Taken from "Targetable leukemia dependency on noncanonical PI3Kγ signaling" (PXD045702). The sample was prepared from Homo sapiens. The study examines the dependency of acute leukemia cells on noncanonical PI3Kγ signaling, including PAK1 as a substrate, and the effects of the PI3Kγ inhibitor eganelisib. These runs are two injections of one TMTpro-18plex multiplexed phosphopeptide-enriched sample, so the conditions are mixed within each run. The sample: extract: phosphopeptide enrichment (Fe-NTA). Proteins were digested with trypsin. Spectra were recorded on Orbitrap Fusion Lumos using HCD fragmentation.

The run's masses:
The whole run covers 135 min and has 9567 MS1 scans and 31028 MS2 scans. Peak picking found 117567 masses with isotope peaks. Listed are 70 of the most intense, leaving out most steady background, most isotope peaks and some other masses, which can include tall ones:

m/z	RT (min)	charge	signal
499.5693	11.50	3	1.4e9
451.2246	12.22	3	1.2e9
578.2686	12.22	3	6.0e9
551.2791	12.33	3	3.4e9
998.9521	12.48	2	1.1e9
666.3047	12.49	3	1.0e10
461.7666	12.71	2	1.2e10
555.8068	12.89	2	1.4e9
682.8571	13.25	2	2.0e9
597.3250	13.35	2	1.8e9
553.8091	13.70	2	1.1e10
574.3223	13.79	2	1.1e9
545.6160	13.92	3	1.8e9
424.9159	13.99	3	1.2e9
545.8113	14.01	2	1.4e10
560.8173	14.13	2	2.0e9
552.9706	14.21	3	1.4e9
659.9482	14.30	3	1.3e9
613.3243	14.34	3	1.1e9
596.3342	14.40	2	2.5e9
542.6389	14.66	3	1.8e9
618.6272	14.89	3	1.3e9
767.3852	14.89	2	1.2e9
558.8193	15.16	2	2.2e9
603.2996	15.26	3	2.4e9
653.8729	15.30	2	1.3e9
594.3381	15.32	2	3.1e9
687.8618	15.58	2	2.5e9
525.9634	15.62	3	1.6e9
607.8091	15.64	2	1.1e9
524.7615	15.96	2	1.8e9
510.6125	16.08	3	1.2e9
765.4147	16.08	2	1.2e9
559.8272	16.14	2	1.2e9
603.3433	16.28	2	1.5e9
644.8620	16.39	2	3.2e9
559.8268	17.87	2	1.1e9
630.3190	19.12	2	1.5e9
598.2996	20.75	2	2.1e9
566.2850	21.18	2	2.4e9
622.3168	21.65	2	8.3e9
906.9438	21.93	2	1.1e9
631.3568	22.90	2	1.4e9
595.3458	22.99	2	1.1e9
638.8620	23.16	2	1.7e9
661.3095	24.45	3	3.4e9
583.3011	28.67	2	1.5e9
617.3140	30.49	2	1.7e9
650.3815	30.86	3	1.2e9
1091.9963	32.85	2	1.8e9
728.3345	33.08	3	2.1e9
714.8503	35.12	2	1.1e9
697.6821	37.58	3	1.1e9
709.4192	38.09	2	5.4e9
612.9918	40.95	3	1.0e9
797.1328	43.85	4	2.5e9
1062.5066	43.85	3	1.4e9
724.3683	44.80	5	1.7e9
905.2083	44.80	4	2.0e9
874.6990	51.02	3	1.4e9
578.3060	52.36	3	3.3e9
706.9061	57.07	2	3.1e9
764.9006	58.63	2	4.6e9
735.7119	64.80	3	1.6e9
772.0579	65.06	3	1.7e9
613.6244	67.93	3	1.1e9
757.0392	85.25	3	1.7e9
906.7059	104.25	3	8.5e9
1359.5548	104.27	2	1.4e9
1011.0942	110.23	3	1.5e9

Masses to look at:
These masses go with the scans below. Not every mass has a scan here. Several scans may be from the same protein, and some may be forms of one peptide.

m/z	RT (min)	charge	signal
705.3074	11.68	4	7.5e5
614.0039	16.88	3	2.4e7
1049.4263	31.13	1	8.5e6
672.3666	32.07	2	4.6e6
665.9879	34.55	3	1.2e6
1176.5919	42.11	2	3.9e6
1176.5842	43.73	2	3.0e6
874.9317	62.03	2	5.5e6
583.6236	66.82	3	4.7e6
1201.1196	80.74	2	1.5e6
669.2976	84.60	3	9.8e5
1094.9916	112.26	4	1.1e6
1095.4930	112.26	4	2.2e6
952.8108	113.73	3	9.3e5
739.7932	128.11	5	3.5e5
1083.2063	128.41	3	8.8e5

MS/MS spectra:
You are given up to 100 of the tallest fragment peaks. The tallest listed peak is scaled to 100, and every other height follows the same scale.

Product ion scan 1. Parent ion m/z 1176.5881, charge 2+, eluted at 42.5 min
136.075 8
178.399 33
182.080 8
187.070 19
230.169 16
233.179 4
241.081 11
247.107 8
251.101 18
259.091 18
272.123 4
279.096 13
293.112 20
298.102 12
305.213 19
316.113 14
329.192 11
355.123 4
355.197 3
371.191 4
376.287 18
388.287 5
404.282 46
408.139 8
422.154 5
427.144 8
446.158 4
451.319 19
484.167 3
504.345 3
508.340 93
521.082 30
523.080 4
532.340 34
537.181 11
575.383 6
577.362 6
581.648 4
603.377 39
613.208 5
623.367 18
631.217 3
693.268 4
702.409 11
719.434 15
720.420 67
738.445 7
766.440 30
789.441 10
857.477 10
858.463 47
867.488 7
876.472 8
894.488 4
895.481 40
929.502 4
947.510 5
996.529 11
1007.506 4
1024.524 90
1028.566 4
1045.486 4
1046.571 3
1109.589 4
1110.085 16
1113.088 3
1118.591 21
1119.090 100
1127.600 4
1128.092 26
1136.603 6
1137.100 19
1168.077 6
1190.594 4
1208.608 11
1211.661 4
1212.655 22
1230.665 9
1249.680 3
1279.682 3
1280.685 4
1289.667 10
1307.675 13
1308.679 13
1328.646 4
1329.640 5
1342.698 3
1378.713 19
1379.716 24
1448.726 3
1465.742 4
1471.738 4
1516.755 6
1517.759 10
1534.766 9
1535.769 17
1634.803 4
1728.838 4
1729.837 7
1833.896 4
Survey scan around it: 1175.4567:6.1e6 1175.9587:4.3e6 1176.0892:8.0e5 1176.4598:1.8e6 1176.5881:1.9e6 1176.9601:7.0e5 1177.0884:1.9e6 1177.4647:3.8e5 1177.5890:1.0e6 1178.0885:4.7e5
Candidate: [+304.2071]-VQAYEEPSVASS[+79.9663]PN[+0.9840]GK[+304.2071] [90%]
From: Ribonucleases P/MRP protein subunit POP1 (POP1, Q99575)
Fragment ions: 136.08 [immonium Y]; 241.08 [internal EE-H2O]; 259.09 [internal EE]; 293.11 [internal YE]; 305.21 [whole tag]; 355.20 [internal PSVA]; 376.29 [a1]; 404.28 [b1]; 422.15 [internal YEE]; 451.32 [y1]; 504.35 [a2]; 508.34 [y2]; 532.34 [b2]; 575.38 [a3]; 603.38 [b3]; 623.37 [y3]; 702.41 [y4-H2O]; 720.42 [y4]; 738.45 [a4]; 766.44 [b4]; 789.44 [y5-H3PO4]; 867.49 [a5]; 876.47 [y6-H3PO4]; 895.48 [b5]; 947.51 [y7-H3PO4]; 996.53 [a6]; 1007.51 [b6-NH3]; 1024.52 [b6]; 1045.49 [y7]; 1046.57 [y8-H3PO4]; 1127.60 [precursor-H3PO4(2+)]; 1168.08 [precursor-NH3(2+)]; 1190.59 [b8-H2O]; 1208.61 [b8]; 1230.67 [y10-H3PO4]; 1279.68 [a9]; 1280.69 [a9 13C]; 1289.67 [b9-H2O]; 1307.68 [b9]; 1308.68 [b9 13C]; 1328.65 [y10]; 1329.64 [y10 13C]; 1378.71 [b10]; 1379.72 [b10 13C]; 1448.73 [b11-NH3]; 1465.74 [b11]; 1534.77 [b12-H3PO4]

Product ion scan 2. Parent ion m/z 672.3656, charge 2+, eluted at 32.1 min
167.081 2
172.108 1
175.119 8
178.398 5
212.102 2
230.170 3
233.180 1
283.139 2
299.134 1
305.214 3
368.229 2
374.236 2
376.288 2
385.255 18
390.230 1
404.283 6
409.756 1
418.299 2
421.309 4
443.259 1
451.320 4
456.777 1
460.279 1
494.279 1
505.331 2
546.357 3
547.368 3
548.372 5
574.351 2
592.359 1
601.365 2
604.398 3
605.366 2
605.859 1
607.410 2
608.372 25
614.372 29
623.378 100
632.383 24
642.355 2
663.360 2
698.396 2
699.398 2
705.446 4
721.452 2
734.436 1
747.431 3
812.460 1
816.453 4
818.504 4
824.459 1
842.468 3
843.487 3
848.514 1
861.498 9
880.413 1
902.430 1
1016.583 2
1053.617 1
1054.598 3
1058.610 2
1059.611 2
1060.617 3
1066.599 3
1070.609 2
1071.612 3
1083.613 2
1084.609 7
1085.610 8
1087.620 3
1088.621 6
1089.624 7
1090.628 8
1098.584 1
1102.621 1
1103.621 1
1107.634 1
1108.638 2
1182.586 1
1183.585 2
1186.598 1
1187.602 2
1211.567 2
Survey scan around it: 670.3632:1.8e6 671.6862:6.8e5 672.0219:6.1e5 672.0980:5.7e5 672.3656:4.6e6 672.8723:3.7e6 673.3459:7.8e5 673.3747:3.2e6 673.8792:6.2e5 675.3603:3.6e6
Candidate: [+304.2071]-VTVTSS[+79.9663]PIR [90%]; or [+304.2071]-VTVTS[+79.9663]SPIR [10%]
Same sequence; the site is what is uncertain.
From: Golgin-45 (BLZF1, Q9H2G9)
Fragment ions, assuming the first: 175.12 [y1]; 305.21 [whole tag]; 368.23 [y3-NH3]; 376.29 [a1]; 385.26 [y3]; 404.28 [b1]; 505.33 [b2]; 604.40 [b3]; 623.38 [precursor-H3PO4(2+)]; 642.36 [y6-H3PO4]; 663.36 [precursor-H2O(2+)]; 705.45 [b4]; 842.47 [y8-H3PO4]; 861.50 [b6-H3PO4]

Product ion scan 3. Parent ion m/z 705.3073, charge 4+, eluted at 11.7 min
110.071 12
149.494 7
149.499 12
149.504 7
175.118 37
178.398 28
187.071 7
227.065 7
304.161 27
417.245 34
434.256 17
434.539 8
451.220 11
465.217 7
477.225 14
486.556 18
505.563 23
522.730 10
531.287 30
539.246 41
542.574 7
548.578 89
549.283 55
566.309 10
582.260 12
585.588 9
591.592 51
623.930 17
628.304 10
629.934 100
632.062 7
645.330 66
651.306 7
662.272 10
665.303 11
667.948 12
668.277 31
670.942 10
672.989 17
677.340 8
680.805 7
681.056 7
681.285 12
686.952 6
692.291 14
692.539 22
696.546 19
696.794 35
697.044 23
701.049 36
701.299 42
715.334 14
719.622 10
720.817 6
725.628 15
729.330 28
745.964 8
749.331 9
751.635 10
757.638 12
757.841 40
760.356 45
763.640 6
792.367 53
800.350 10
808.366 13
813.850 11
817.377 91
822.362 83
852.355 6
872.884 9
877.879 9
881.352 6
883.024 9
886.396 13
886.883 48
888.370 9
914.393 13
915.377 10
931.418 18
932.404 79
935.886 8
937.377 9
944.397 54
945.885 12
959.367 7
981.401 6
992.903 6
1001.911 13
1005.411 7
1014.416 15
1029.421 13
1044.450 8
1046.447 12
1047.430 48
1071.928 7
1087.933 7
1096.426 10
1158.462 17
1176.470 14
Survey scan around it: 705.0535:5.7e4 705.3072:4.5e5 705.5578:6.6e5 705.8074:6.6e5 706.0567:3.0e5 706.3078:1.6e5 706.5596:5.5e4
Candidate: [+304.2071]-EDQDHDREQGEEDNGDNNLER [99%]
From: Isoform 2 of DAZ-associated protein 2 (DAZAP2, Q15038-2)
Fragment ions: 110.07 [immonium H]; 175.12 [y1]; 187.07 [internal GE]; 304.16 [y2]; 417.25 [y3]; 434.26 [b1]; 465.22 [b5(2+)]; 486.56 [b9(3+)]; 505.56 [b10(3+)]; 522.73 [b6(2+)]; 531.29 [y4]; 548.58 [b11(3+)]; 549.28 [b2]; 591.59 [b12(3+)]; 628.30 [y5-NH3]; 629.93 [b13(3+)]; 645.33 [y5]; 665.30 [b8(2+)]; 667.95 [b14(3+)]; 677.34 [b3]; 681.29 [y12(2+)]; 686.95 [b15(3+)]; 701.05 [precursor-NH3(4+)]; 701.30 [precursor-NH3(4+) 13C]; 720.82 [b9-NH3(2+)]; 729.33 [b9(2+)]; 749.33 [b10-NH3(2+)]; 757.84 [b10(2+)]; 760.36 [y6]; 792.37 [b4]; 800.35 [y7-NH3]; 813.85 [b11-NH3(2+)]; 817.38 [y7]; 822.36 [b11(2+)]; 877.88 [b12-H2O(2+)]; 886.88 [b12(2+)]; 914.39 [y8-NH3]; 931.42 [y8]; 935.89 [b13-NH3(2+)]; 944.40 [b13(2+)]; 992.90 [b14-NH3(2+)]; 1005.41 [y17-NH3(2+)]; 1029.42 [y9-NH3]; 1044.45 [b6]; 1046.45 [y9]; 1158.46 [y10-NH3]

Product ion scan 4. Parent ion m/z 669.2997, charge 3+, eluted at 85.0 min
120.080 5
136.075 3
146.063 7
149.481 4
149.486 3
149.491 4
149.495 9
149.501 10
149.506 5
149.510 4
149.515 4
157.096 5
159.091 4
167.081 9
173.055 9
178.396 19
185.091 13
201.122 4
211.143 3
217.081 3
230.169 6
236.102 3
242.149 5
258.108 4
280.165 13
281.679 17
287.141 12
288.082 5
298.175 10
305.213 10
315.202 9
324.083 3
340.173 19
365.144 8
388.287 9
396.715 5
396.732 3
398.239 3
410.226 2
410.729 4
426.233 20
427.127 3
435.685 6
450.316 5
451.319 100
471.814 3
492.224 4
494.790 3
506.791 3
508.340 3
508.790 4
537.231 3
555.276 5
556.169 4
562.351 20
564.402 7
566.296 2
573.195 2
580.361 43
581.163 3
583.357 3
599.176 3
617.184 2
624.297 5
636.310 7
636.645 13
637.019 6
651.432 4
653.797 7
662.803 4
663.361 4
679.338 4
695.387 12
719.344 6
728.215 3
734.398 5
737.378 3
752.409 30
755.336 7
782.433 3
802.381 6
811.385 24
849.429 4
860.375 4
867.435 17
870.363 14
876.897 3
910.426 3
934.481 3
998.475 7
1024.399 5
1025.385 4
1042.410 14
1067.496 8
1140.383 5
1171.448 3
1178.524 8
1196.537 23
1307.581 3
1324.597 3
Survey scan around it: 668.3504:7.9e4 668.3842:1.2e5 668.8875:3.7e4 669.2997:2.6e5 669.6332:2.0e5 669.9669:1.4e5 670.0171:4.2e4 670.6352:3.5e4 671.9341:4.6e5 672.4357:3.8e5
Candidate: [+42.0106]-MLPSLQES[+79.9663]MDGDEK[+304.2071] [95%]
From: Protein Njmu-R1 (C17orf75, Q9HAS0)
Fragment ions: 146.06 [a1]; 157.10 [internal PS-CO]; 167.08 [internal PS-H2O]; 173.06 [internal DG]; 185.09 [internal PS]; 201.12 [internal SL]; 211.14 [internal LP]; 242.15 [internal LQ]; 258.11 [internal QE]; 280.17 [internal LPS-H2O]; 281.68 [y2-H2O(2+)]; 287.14 [b2]; 288.08 [internal DGD]; 298.18 [internal LPS]; 305.21 [whole tag]; 426.23 [internal PSLQ]; 451.32 [y1]; 555.28 [internal PSLQE]; 562.35 [y2-H2O]; 566.30 [b5-H2O]; 580.36 [y2]; 662.80 [y9-H3PO4(2+)]; 695.39 [y3]; 719.34 [y10-H3PO4(2+)]; 734.40 [y4-H2O]; 752.41 [y4]; 811.39 [y12-H3PO4(2+)]; 849.43 [y5-H2O]; 860.38 [y12(2+)]; 867.44 [y5]; 910.43 [b8-H3PO4]; 998.48 [y6]; 1067.50 [y7-H3PO4]; 1196.54 [y8-H3PO4]; 1324.60 [y9-H3PO4]

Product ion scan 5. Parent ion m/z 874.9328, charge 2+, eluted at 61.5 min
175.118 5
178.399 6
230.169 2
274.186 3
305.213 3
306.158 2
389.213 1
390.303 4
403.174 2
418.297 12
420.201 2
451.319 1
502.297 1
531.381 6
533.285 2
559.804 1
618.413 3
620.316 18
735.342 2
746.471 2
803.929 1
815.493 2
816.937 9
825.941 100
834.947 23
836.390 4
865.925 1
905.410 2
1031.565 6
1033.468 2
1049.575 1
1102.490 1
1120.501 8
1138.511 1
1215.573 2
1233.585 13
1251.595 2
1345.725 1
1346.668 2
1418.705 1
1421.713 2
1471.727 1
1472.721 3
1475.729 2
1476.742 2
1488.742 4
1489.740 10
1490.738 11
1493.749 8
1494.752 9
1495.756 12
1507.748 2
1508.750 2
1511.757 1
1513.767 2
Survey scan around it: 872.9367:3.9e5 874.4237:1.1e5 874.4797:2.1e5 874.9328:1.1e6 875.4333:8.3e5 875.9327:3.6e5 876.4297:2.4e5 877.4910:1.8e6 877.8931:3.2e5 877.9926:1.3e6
Candidate: [+304.2071]-ILSQS[+79.9663]TDSLNMR [98%]
From: Rho guanine nucleotide exchange factor 2 (ARHGEF2, Q92974)
Fragment ions: 175.12 [y1]; 305.21 [whole tag]; 306.16 [y2]; 390.30 [a1]; 403.17 [y3-NH3]; 418.30 [b1]; 420.20 [y3]; 531.38 [b2]; 533.29 [y4]; 618.41 [b3]; 620.32 [y5]; 735.34 [y6]; 746.47 [b4]; 815.49 [b5-H3PO4]; 825.94 [precursor-H3PO4(2+)]; 836.39 [y7]; 865.93 [precursor-H2O(2+)]; 905.41 [y8-H3PO4]; 1031.57 [b7-H3PO4]; 1033.47 [y9-H3PO4]; 1120.50 [y10-H3PO4]; 1233.59 [y11-H3PO4]; 1345.73 [b10-H3PO4]

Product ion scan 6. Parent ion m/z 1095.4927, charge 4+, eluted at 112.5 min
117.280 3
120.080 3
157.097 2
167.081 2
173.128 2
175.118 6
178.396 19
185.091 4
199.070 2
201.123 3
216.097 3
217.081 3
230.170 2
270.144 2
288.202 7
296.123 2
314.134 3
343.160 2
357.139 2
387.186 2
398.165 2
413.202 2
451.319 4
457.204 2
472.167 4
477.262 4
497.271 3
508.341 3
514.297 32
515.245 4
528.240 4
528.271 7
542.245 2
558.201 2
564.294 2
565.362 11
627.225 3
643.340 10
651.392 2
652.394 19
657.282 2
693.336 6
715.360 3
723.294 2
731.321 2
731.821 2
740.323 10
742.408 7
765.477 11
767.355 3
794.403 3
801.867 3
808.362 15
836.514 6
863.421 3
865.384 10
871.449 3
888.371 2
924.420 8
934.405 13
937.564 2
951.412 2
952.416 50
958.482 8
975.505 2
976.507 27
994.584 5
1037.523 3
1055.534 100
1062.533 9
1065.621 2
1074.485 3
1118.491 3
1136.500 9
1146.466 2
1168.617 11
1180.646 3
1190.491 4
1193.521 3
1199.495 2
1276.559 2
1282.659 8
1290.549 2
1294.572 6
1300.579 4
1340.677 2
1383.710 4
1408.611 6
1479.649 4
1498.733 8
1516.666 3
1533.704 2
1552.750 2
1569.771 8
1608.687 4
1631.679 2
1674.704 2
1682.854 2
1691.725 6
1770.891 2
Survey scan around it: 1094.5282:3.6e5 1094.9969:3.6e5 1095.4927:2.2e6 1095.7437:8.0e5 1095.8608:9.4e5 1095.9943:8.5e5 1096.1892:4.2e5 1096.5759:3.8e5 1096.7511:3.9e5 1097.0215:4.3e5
Candidate: [+304.2071]-GDSEDGSPSGTNAET[+79.9663]PSGDDFSLSLADTNLPSEVEPELR via the M+2 peak [65%]; or [+304.2071]-GDSEDGSPSGTNAETPSGDDFS[+79.9663]LSLADTNLPSEVEPELR via the M+2 peak [10%]; or [+304.2071]-GDSEDGSPSGTNAETPS[+79.9663]GDDFSLSLADTNLPSEVEPELR via the M+2 peak [10%]; or [+304.2071]-GDSEDGSPSGTNAETPSGDDFSLS[+79.9663]LADTNLPSEVEPELR via the M+2 peak [10%]
Same sequence; the site is what is uncertain.
From: Protein Njmu-R1 (C17orf75, Q9HAS0)
Fragment ions, assuming the first: 120.08 [immonium F]; 157.10 [internal SP-CO]; 167.08 [internal SP-H2O]; 173.13 [internal SL-CO]; 175.12 [y1]; 185.09 [internal SP]; 199.07 [internal SE-H2O]; 201.12 [internal SL]; 216.10 [internal TN]; 217.08 [internal SE]; 288.20 [y2]; 296.12 [internal PSE-H2O]; 314.13 [internal PSE]; 343.16 [internal PSGT]; 357.14 [internal DGSP]; 387.19 [internal SLAD]; 413.20 [internal PSEV]; 457.20 [internal PSGTN]; 472.17 [internal PSGDD]; 477.26 [b2]; 497.27 [y4-NH3]; 514.30 [y4]; 528.24 [internal PSGTNA]; 528.27 [y9(2+)]; 542.25 [internal PSEVE]; 564.29 [b3]; 643.34 [y5]; 693.34 [b4]; 742.41 [y6]; 808.36 [b5]; 865.38 [b6]; 871.45 [y7]; 924.42 [a7]; 934.41 [b7-H2O]; 952.42 [b7]; 958.48 [y8]; 976.51 [y18-H2O(2+)]; 1037.52 [y9-H2O]; 1055.53 [y9]; 1118.49 [b9-H2O]; 1136.50 [b9]; 1168.62 [y10]; 1193.52 [b10]; 1276.56 [b11-H2O]; 1282.66 [y11]; 1294.57 [b11]; 1383.71 [y12]; 1408.61 [b12]; 1479.65 [b13]; 1498.73 [y13]; 1552.75 [y14-NH3]; 1569.77 [y14]; 1608.69 [b14]; 1682.85 [y15]; 1691.73 [b15-H3PO4]

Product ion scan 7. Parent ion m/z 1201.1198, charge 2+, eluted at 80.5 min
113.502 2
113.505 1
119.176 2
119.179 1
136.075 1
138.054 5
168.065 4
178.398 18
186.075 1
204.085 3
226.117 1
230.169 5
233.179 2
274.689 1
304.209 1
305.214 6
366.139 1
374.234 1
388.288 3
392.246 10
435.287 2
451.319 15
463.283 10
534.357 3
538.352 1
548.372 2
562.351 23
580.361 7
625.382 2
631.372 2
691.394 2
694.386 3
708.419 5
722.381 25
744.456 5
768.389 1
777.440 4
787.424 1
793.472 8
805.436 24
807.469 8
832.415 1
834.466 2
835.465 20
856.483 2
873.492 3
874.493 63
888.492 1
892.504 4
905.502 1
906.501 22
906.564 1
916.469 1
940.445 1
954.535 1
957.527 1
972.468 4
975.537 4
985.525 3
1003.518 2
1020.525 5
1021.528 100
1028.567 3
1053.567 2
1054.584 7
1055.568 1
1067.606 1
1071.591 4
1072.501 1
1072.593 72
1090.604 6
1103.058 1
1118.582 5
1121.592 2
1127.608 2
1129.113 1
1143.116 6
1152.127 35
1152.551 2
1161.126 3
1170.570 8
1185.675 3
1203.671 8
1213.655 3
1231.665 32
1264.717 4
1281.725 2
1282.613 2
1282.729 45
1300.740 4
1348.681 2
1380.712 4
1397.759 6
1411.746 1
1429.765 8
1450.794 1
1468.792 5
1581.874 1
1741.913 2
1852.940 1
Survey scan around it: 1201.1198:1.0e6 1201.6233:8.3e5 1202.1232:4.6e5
Candidate: [+304.2071]-SAVC[+57.0215]IADPLPTPS[+79.9663]QEK[+304.2071] [99%]
From: Ribonucleases P/MRP protein subunit POP1 (POP1, Q99575)
Fragment ions: 305.21 [whole tag]; 392.25 [b1]; 435.29 [a2]; 451.32 [y1]; 463.28 [b2]; 534.36 [a3]; 562.35 [b3]; 580.36 [y2]; 691.39 [y3-NH3]; 694.39 [a4]; 708.42 [y3]; 722.38 [b4]; 777.44 [y4-H3PO4]; 807.47 [a5]; 835.47 [b5]; 874.49 [y5-H3PO4]; 888.49 [b6-H2O]; 906.50 [b6]; 972.47 [y5]; 975.54 [y6-H3PO4]; 1003.52 [b7-H2O]; 1021.53 [b7]; 1072.59 [y7-H3PO4]; 1118.58 [b8]; 1152.13 [precursor-H3PO4(2+)]; 1152.55 [y7-H2O]; 1170.57 [y7]; 1185.68 [y8-H3PO4]; 1203.67 [a9]; 1213.66 [b9-H2O]; 1231.67 [b9]; 1282.73 [y9-H3PO4]; 1380.71 [y9]; 1397.76 [y10-H3PO4]; 1411.75 [b11-H2O]; 1429.77 [b11]; 1468.79 [y11-H3PO4]; 1581.87 [y12-H3PO4]; 1741.91 [y13-H3PO4]; 1852.94 [b15-H3PO4]

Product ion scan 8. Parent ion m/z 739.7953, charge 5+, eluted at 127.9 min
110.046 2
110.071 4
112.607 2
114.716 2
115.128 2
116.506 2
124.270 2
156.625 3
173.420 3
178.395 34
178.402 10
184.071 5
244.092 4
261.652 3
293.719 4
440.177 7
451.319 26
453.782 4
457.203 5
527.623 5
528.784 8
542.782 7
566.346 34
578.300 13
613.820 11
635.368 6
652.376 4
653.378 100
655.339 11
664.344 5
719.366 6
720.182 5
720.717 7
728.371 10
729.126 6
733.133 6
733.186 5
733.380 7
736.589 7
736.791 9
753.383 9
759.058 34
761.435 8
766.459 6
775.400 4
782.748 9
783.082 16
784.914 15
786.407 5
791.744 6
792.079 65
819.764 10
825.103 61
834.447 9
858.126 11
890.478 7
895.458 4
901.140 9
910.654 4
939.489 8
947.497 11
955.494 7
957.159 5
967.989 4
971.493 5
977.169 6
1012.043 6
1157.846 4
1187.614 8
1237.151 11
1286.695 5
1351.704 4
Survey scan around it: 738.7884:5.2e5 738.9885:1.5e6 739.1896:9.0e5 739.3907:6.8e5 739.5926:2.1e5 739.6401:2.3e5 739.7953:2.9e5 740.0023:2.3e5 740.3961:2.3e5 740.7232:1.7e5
Candidate: [+304.2071]-DLIDEGHAATQLVNQLHDVVVENNLSDK[+304.2071] [99%]
From: Replication factor C subunit 4 (RFC4, P35249)
Fragment ions: 110.07 [immonium H]; 244.09 [internal EN]; 451.32 [y1]; 457.20 [internal VENN]; 542.78 [b7(2+)]; 566.35 [y2]; 578.30 [b8(2+)]; 613.82 [b9(2+)]; 635.37 [y3-H2O]; 653.38 [y3]; 655.34 [b10-H2O(2+)]; 664.34 [b10(2+)]; 719.37 [b11-H2O(2+)]; 720.72 [b17(3+)]; 728.37 [b11(2+)]; 759.06 [b18(3+)]; 761.44 [b4]; 766.46 [y4]; 784.91 [b12(2+)]; 792.08 [b19(3+)]; 825.10 [b20(3+)]; 834.45 [b13(2+)]; 858.13 [b21(3+)]; 890.48 [b5]; 901.14 [b22(3+)]; 947.50 [b6]; 955.49 [b15(2+)]; 977.17 [b24(3+)]; 1012.04 [b16(2+)]; 1187.61 [b19(2+)]; 1237.15 [b20(2+)]; 1286.70 [b21(2+)]

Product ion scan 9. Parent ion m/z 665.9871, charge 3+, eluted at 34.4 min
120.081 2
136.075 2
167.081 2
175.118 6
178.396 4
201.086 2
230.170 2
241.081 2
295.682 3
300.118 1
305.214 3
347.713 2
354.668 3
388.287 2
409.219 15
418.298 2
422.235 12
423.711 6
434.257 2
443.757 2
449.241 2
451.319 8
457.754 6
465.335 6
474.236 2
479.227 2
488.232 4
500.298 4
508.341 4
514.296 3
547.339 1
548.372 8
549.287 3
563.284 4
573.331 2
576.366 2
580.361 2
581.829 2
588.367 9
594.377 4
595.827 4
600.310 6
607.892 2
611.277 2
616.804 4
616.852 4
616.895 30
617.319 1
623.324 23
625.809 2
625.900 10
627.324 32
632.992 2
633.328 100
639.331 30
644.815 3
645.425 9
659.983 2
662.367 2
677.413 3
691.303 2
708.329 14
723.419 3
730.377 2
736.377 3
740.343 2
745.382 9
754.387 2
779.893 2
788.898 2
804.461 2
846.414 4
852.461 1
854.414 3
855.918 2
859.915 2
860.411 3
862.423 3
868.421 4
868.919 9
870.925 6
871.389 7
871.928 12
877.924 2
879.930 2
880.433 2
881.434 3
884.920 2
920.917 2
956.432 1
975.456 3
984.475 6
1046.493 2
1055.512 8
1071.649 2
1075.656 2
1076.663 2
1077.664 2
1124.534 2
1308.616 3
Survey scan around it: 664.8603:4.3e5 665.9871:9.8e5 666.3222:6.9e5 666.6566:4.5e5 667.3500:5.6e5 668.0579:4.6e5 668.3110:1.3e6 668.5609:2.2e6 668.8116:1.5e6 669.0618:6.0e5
Candidate: [+304.2071]-ERPSS[+79.9663]AIYPSDSFR [80%]; or [+304.2071]-ERPS[+79.9663]SAIYPSDSFR [15%]
Same sequence; the site is what is uncertain.
From: Rho guanine nucleotide exchange factor 2 (ARHGEF2, Q92974)
Fragment ions, assuming the first: 120.08 [immonium F]; 136.08 [immonium Y]; 175.12 [y1]; 295.68 [b2(2+)]; 300.12 [internal PSD]; 305.21 [whole tag]; 354.67 [y6(2+)]; 409.22 [y3]; 422.24 [b5-H3PO4(2+)]; 434.26 [b1]; 457.75 [b6-H3PO4(2+)]; 514.30 [b7-H3PO4(2+)]; 563.28 [b7(2+)]; 573.33 [b2-NH3]; 595.83 [b8-H3PO4(2+)]; 611.28 [y5]; 633.33 [precursor-H3PO4(3+)]; 644.82 [b8(2+)]; 659.98 [precursor-H2O(3+)]; 691.30 [y6-NH3]; 708.33 [y6]; 745.38 [b11-H3PO4(2+)]; 788.90 [b12-H3PO4(2+)]; 871.39 [y7]; 984.48 [y8]; 1055.51 [y9]; 1124.53 [y10-H3PO4]; 1308.62 [y12-H3PO4]

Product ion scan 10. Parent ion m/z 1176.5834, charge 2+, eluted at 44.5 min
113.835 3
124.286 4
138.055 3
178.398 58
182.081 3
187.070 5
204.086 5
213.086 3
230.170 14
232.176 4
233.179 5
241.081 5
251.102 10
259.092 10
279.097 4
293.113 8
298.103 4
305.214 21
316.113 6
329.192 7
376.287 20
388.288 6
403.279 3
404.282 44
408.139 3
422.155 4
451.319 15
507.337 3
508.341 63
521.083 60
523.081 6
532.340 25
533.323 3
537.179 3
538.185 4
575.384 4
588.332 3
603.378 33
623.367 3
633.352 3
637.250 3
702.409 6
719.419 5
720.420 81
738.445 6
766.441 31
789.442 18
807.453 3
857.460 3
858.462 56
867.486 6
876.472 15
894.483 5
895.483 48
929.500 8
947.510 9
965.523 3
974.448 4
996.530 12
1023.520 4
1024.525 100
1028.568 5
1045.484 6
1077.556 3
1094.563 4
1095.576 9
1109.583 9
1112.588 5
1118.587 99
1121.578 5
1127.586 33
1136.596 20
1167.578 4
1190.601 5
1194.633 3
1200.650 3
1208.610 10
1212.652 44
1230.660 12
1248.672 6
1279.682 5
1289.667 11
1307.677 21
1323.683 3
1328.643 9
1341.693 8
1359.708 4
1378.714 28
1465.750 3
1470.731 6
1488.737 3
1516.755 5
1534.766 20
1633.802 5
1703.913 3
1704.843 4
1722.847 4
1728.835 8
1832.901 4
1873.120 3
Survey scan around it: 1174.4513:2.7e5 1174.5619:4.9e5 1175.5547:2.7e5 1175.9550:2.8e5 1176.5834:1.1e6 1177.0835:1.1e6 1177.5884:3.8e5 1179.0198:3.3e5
Same precursor as scan 1, but 2 min later. Shared peaks include that scan's b10, b11, y1, y2, y3, y4, y7 and y10.
Candidate: [+304.2071]-VQAYEEPSVASS[+79.9663]PN[+0.9840]GK[+304.2071] [90%]
From: Ribonucleases P/MRP protein subunit POP1 (POP1, Q99575)
Fragment ions: 213.09 [internal PN[+0.9840]]; 241.08 [internal EE-H2O]; 259.09 [internal EE]; 293.11 [internal YE]; 305.21 [whole tag]; 376.29 [a1]; 404.28 [b1]; 422.16 [internal YEE]; 451.32 [y1]; 508.34 [y2]; 532.34 [b2]; 575.38 [a3]; 603.38 [b3]; 623.37 [y3]; 702.41 [y4-H2O]; 720.42 [y4]; 738.45 [a4]; 766.44 [b4]; 789.44 [y5-H3PO4]; 867.49 [a5]; 876.47 [y6-H3PO4]; 895.48 [b5]; 947.51 [y7-H3PO4]; 974.45 [y6]; 996.53 [a6]; 1024.53 [b6]; 1045.48 [y7]; 1121.58 [b7]; 1127.59 [precursor-H3PO4(2+)]; 1167.58 [precursor-H2O(2+)]; 1190.60 [b8-H2O]; 1208.61 [b8]; 1230.66 [y10-H3PO4]; 1279.68 [a9]; 1289.67 [b9-H2O]; 1307.68 [b9]; 1328.64 [y10]; 1359.71 [y11-H3PO4]; 1378.71 [b10]; 1465.75 [b11]; 1488.74 [y12-H3PO4]; 1534.77 [b12-H3PO4]; 1722.85 [y14-H3PO4]

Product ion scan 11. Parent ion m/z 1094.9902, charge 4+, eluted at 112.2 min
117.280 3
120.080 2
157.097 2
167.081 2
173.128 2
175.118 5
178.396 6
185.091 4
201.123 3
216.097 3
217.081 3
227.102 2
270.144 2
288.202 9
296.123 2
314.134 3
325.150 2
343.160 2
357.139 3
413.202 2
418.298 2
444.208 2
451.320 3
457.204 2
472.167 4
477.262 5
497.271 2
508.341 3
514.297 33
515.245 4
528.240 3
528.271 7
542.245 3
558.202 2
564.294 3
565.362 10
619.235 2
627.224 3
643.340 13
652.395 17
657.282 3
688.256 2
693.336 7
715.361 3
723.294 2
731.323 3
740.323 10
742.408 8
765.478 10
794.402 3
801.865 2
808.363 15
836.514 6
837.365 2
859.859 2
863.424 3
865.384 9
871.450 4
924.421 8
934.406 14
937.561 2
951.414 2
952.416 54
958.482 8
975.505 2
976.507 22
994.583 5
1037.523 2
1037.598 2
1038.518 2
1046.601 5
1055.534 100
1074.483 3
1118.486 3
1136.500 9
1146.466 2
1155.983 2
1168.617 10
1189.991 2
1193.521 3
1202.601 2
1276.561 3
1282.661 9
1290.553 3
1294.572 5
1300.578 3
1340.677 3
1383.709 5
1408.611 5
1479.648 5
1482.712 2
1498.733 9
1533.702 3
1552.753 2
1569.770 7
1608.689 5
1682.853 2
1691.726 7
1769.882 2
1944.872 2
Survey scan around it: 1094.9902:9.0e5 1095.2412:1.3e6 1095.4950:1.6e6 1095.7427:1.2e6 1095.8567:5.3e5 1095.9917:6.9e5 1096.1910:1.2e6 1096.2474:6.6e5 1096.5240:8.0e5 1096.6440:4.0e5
Candidate: [+304.2071]-GDSEDGSPSGTNAET[+79.9663]PSGDDFSLSLADTNLPSEVEPELR [65%]; or [+304.2071]-GDSEDGSPSGTNAETPSGDDFS[+79.9663]LSLADTNLPSEVEPELR [15%]; or [+304.2071]-GDSEDGSPSGTNAETPS[+79.9663]GDDFSLSLADTNLPSEVEPELR [15%]
Same sequence; the site is what is uncertain.
From: Protein Njmu-R1 (C17orf75, Q9HAS0)
Fragment ions, assuming the first: 120.08 [immonium F]; 157.10 [internal SP-CO]; 167.08 [internal SP-H2O]; 173.13 [internal SL-CO]; 175.12 [y1]; 185.09 [internal SP]; 201.12 [internal SL]; 216.10 [internal TN]; 217.08 [internal SE]; 227.10 [internal EP]; 288.20 [y2]; 296.12 [internal PSE-H2O]; 314.13 [internal PSE]; 343.16 [internal PSGT]; 357.14 [internal DGSP]; 413.20 [internal PSEV]; 444.21 [internal DTNL]; 457.20 [internal PSGTN]; 472.17 [internal PSGDD]; 477.26 [b2]; 497.27 [y4-NH3]; 514.30 [y4]; 528.24 [internal PSGTNA]; 528.27 [y9(2+)]; 542.25 [internal PSEVE]; 564.29 [b3]; 619.24 [internal PSGDDF]; 643.34 [y5]; 693.34 [b4]; 742.41 [y6]; 808.36 [b5]; 865.38 [b6]; 871.45 [y7]; 924.42 [a7]; 934.41 [b7-H2O]; 952.42 [b7]; 958.48 [y8]; 976.51 [y18-H2O(2+)]; 1037.52 [y9-H2O]; 1038.52 [y9-H2O 13C]; 1055.53 [y9]; 1118.49 [b9-H2O]; 1136.50 [b9]; 1168.62 [y10]; 1193.52 [b10]; 1276.56 [b11-H2O]; 1282.66 [y11]; 1294.57 [b11]; 1383.71 [y12]; 1408.61 [b12]; 1479.65 [b13]; 1498.73 [y13]; 1552.75 [y14-NH3]; 1569.77 [y14]; 1608.69 [b14]; 1682.85 [y15]; 1691.73 [b15-H3PO4]; 1769.88 [y16]

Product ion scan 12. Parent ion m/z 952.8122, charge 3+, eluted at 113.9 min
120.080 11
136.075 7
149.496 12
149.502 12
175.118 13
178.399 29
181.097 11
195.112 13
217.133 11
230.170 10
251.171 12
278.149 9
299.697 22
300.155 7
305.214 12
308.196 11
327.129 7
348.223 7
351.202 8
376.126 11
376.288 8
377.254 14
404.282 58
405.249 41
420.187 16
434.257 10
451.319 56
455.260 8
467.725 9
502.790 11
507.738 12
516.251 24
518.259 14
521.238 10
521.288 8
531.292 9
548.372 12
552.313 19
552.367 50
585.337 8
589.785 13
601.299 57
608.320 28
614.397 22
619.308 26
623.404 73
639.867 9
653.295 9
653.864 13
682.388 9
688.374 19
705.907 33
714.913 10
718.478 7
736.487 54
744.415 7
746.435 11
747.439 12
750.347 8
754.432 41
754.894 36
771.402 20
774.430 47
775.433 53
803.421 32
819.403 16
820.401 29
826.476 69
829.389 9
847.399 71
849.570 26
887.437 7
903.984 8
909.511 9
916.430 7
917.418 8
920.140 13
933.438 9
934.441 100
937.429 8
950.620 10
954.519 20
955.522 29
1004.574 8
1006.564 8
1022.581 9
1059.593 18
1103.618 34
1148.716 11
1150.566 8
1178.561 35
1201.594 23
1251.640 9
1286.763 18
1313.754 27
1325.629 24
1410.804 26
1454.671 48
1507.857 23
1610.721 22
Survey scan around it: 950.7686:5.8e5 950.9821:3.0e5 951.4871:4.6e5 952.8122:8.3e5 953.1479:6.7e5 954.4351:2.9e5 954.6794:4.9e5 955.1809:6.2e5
Candidate: [+304.2071]-ESSPDNPFFESS[+79.9663]PTTLLATK[+304.2071] [85%]; or [+304.2071]-ESSPDNPFFES[+79.9663]SPTTLLATK[+304.2071] [10%]
Same sequence; the site is what is uncertain.
From: Golgin-45 (BLZF1, Q9H2G9)
Fragment ions, assuming the first: 120.08 [immonium F]; 300.16 [internal PTT]; 305.21 [whole tag]; 327.13 [internal PDN]; 434.26 [b1]; 451.32 [y1]; 521.24 [internal PFFE]; 521.29 [b2]; 552.37 [y2]; 608.32 [b3]; 623.40 [y3]; 718.48 [y4-H2O]; 736.49 [y4]; 820.40 [b5]; 849.57 [y5]; 916.43 [b6-H2O]; 917.42 [b6-NH3]; 934.44 [b6]; 950.62 [y6]; 1148.72 [y8]; 1150.57 [a8]; 1178.56 [b8]; 1325.63 [b9]; 1454.67 [b10]; 1610.72 [b12-H3PO4]

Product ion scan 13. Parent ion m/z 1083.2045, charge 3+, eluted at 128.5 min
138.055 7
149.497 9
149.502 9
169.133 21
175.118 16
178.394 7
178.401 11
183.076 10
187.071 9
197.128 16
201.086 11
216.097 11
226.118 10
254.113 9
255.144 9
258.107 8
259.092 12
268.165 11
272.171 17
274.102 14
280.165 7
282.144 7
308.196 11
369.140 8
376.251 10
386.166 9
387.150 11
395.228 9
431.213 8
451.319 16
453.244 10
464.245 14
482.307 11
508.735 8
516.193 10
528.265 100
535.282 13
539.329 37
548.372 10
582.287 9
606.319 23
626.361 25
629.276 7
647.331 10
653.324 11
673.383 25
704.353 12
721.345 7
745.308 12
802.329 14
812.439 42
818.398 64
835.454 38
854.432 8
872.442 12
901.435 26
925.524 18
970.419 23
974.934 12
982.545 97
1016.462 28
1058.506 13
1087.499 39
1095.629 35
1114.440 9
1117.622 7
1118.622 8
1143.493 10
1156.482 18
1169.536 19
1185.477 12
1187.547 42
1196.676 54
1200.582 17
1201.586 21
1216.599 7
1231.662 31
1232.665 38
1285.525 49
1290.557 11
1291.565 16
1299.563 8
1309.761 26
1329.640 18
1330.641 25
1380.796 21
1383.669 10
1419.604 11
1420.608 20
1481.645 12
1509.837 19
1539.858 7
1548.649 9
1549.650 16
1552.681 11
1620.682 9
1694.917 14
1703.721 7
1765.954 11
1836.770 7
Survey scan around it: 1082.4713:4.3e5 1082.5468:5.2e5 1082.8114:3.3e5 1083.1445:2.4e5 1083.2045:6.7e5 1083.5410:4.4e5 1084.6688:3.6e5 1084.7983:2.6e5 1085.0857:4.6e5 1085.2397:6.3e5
Candidate: [+304.2071]-AS[+79.9663]SDGPAGEEPVAGQEALTLGLWSGPLPR via the M+1 peak [55%]; or [+304.2071]-ASS[+79.9663]DGPAGEEPVAGQEALTLGLWSGPLPR via the M+1 peak [45%]
Same sequence; the site is what is uncertain.
From: Ribonucleases P/MRP protein subunit POP1 (POP1, Q99575)
Fragment ions, assuming the first: 175.12 [y1]; 226.12 [internal GPA]; 255.14 [y2-NH3]; 258.11 [internal AGE]; 268.17 [internal PVA]; 272.17 [y2]; 308.20 [internal PLP]; 376.25 [b1]; 386.17 [internal AGQE]; 387.15 [internal AGEE]; 453.24 [internal PVAGQ]; 482.31 [y4]; 539.33 [y5]; 582.29 [internal PVAGQE]; 626.36 [y6]; 647.33 [b4-H3PO4]; 704.35 [b5-H3PO4]; 745.31 [b4]; 802.33 [b5]; 812.44 [y7]; 872.44 [b7-H3PO4]; 925.52 [y8]; 970.42 [b7]; 982.55 [y9]; 1058.51 [b9-H3PO4]; 1095.63 [y10]; 1156.48 [b9]; 1187.55 [b10-H3PO4]; 1196.68 [y11]; 1285.53 [b10]; 1309.76 [y12]; 1380.80 [y13]; 1383.67 [b12-H3PO4]; 1481.65 [b12]; 1509.84 [y14]; 1552.68 [b13]; 1694.92 [y16]; 1765.95 [y17]

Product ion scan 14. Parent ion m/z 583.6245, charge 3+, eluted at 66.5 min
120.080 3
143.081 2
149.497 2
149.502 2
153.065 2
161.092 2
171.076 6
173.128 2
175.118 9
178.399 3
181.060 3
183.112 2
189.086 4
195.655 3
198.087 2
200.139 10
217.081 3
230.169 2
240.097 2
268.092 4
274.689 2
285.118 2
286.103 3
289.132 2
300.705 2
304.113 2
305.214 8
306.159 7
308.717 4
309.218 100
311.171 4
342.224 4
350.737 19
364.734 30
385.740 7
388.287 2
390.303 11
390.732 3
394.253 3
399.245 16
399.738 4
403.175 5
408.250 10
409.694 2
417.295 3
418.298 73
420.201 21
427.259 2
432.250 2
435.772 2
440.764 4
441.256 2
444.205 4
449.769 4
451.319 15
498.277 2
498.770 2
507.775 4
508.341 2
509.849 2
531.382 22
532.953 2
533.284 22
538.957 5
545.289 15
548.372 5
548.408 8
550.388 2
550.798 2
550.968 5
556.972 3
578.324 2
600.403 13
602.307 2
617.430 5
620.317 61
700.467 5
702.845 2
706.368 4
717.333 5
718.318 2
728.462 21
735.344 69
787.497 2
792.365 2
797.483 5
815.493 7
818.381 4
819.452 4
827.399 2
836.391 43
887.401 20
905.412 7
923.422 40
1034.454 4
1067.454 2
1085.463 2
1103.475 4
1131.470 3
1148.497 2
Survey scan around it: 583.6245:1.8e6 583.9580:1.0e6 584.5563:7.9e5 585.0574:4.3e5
The same neutral mass as scan 5, at another charge, but 5 min later. A modification may sit on another residue here, which would move the fragments between the two sites. Recurring here: scan 5's b2, y1, y2, y3, y4, y5, y6 and y7.
Candidate: [+304.2071]-ILS[+79.9663]QSTDSLNMR [99%]
From: Rho guanine nucleotide exchange factor 2 (ARHGEF2, Q92974)
Fragment ions: 161.09 [internal ST-CO]; 171.08 [internal ST-H2O]; 175.12 [y1]; 189.09 [internal ST]; 217.08 [internal TD]; 286.10 [internal STD-H2O]; 289.13 [y2-NH3]; 304.11 [internal STD]; 305.21 [whole tag]; 306.16 [y2]; 390.30 [a1]; 403.18 [y3-NH3]; 409.69 [y7-H2O(2+)]; 418.30 [b1]; 420.20 [y3]; 531.38 [b2]; 533.28 [y4]; 550.97 [precursor-H3PO4(3+)]; 600.40 [b3-H3PO4]; 602.31 [y5-H2O]; 620.32 [y5]; 717.33 [y6-H2O]; 718.32 [y6-NH3]; 728.46 [b4-H3PO4]; 735.34 [y6]; 815.49 [b5-H3PO4]; 818.38 [y7-H2O]; 836.39 [y7]; 905.41 [y8-H2O]; 923.42 [y8]; 1034.45 [y9-NH3]

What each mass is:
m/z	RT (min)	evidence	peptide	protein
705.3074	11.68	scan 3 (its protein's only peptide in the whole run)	[+304.2071]-EDQDHDREQGEEDNGDNNLER	DAZAP2 (rests on one peptide)
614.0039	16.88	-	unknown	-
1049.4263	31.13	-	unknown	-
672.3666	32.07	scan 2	[+304.2071]-VTVTSS[+79.9663]PIR (site uncertain)	BLZF1
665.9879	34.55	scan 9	[+304.2071]-ERPSS[+79.9663]AIYPSDSFR (site uncertain)	ARHGEF2
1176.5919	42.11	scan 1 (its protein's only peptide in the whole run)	[+304.2071]-VQAYEEPSVASS[+79.9663]PN[+0.9840]GK[+304.2071]	POP1 (rests on one peptide)
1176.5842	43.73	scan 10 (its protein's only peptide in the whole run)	[+304.2071]-VQAYEEPSVASS[+79.9663]PN[+0.9840]GK[+304.2071]	POP1 (rests on one peptide)
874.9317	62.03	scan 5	[+304.2071]-ILSQS[+79.9663]TDSLNMR	ARHGEF2
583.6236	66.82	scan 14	[+304.2071]-ILS[+79.9663]QSTDSLNMR	ARHGEF2
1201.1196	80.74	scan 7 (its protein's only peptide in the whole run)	[+304.2071]-SAVC[+57.0215]IADPLPTPS[+79.9663]QEK[+304.2071]	POP1 (rests on one peptide)
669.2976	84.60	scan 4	[+42.0106]-MLPSLQES[+79.9663]MDGDEK[+304.2071]	C17orf75
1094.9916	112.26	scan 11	[+304.2071]-GDSEDGSPSGTNAET[+79.9663]PSGDDFSLSLADTNLPSEVEPELR (site uncertain)	C17orf75
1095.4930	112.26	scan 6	[+304.2071]-GDSEDGSPSGTNAET[+79.9663]PSGDDFSLSLADTNLPSEVEPELR via the M+2 peak (site uncertain)	C17orf75
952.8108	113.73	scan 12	[+304.2071]-ESSPDNPFFESS[+79.9663]PTTLLATK[+304.2071] (site uncertain)	BLZF1
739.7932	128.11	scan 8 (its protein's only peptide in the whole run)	[+304.2071]-DLIDEGHAATQLVNQLHDVVVENNLSDK[+304.2071]	RFC4 (rests on one peptide)
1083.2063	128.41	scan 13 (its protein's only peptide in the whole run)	[+304.2071]-AS[+79.9663]SDGPAGEEPVAGQEALTLGLWSGPLPR via the M+1 peak (site uncertain)	POP1 (rests on one peptide)

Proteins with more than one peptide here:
- Scans 1, 7, 10 and 13: 3 peptides of Ribonucleases P/MRP protein subunit POP1 (POP1, Q99575). These scans cover residues 355-370, 719-734 and 926-954 of its 1024 residues.
- Scans 2 and 12: 2 peptides of Golgin-45 (BLZF1, Q9H2G9). These scans cover residues 10-18 and 351-370 of its 400 residues.
- Scans 4, 6 and 11: 2 peptides of Protein Njmu-R1 (C17orf75, Q9HAS0). These scans cover residues 1-14 and 53-91 of its 396 residues.
- Scans 5, 9 and 14: 2 peptides of Rho guanine nucleotide exchange factor 2 (ARHGEF2, Q92974). These scans cover residues 118-131 and 170-181 of its 986 residues.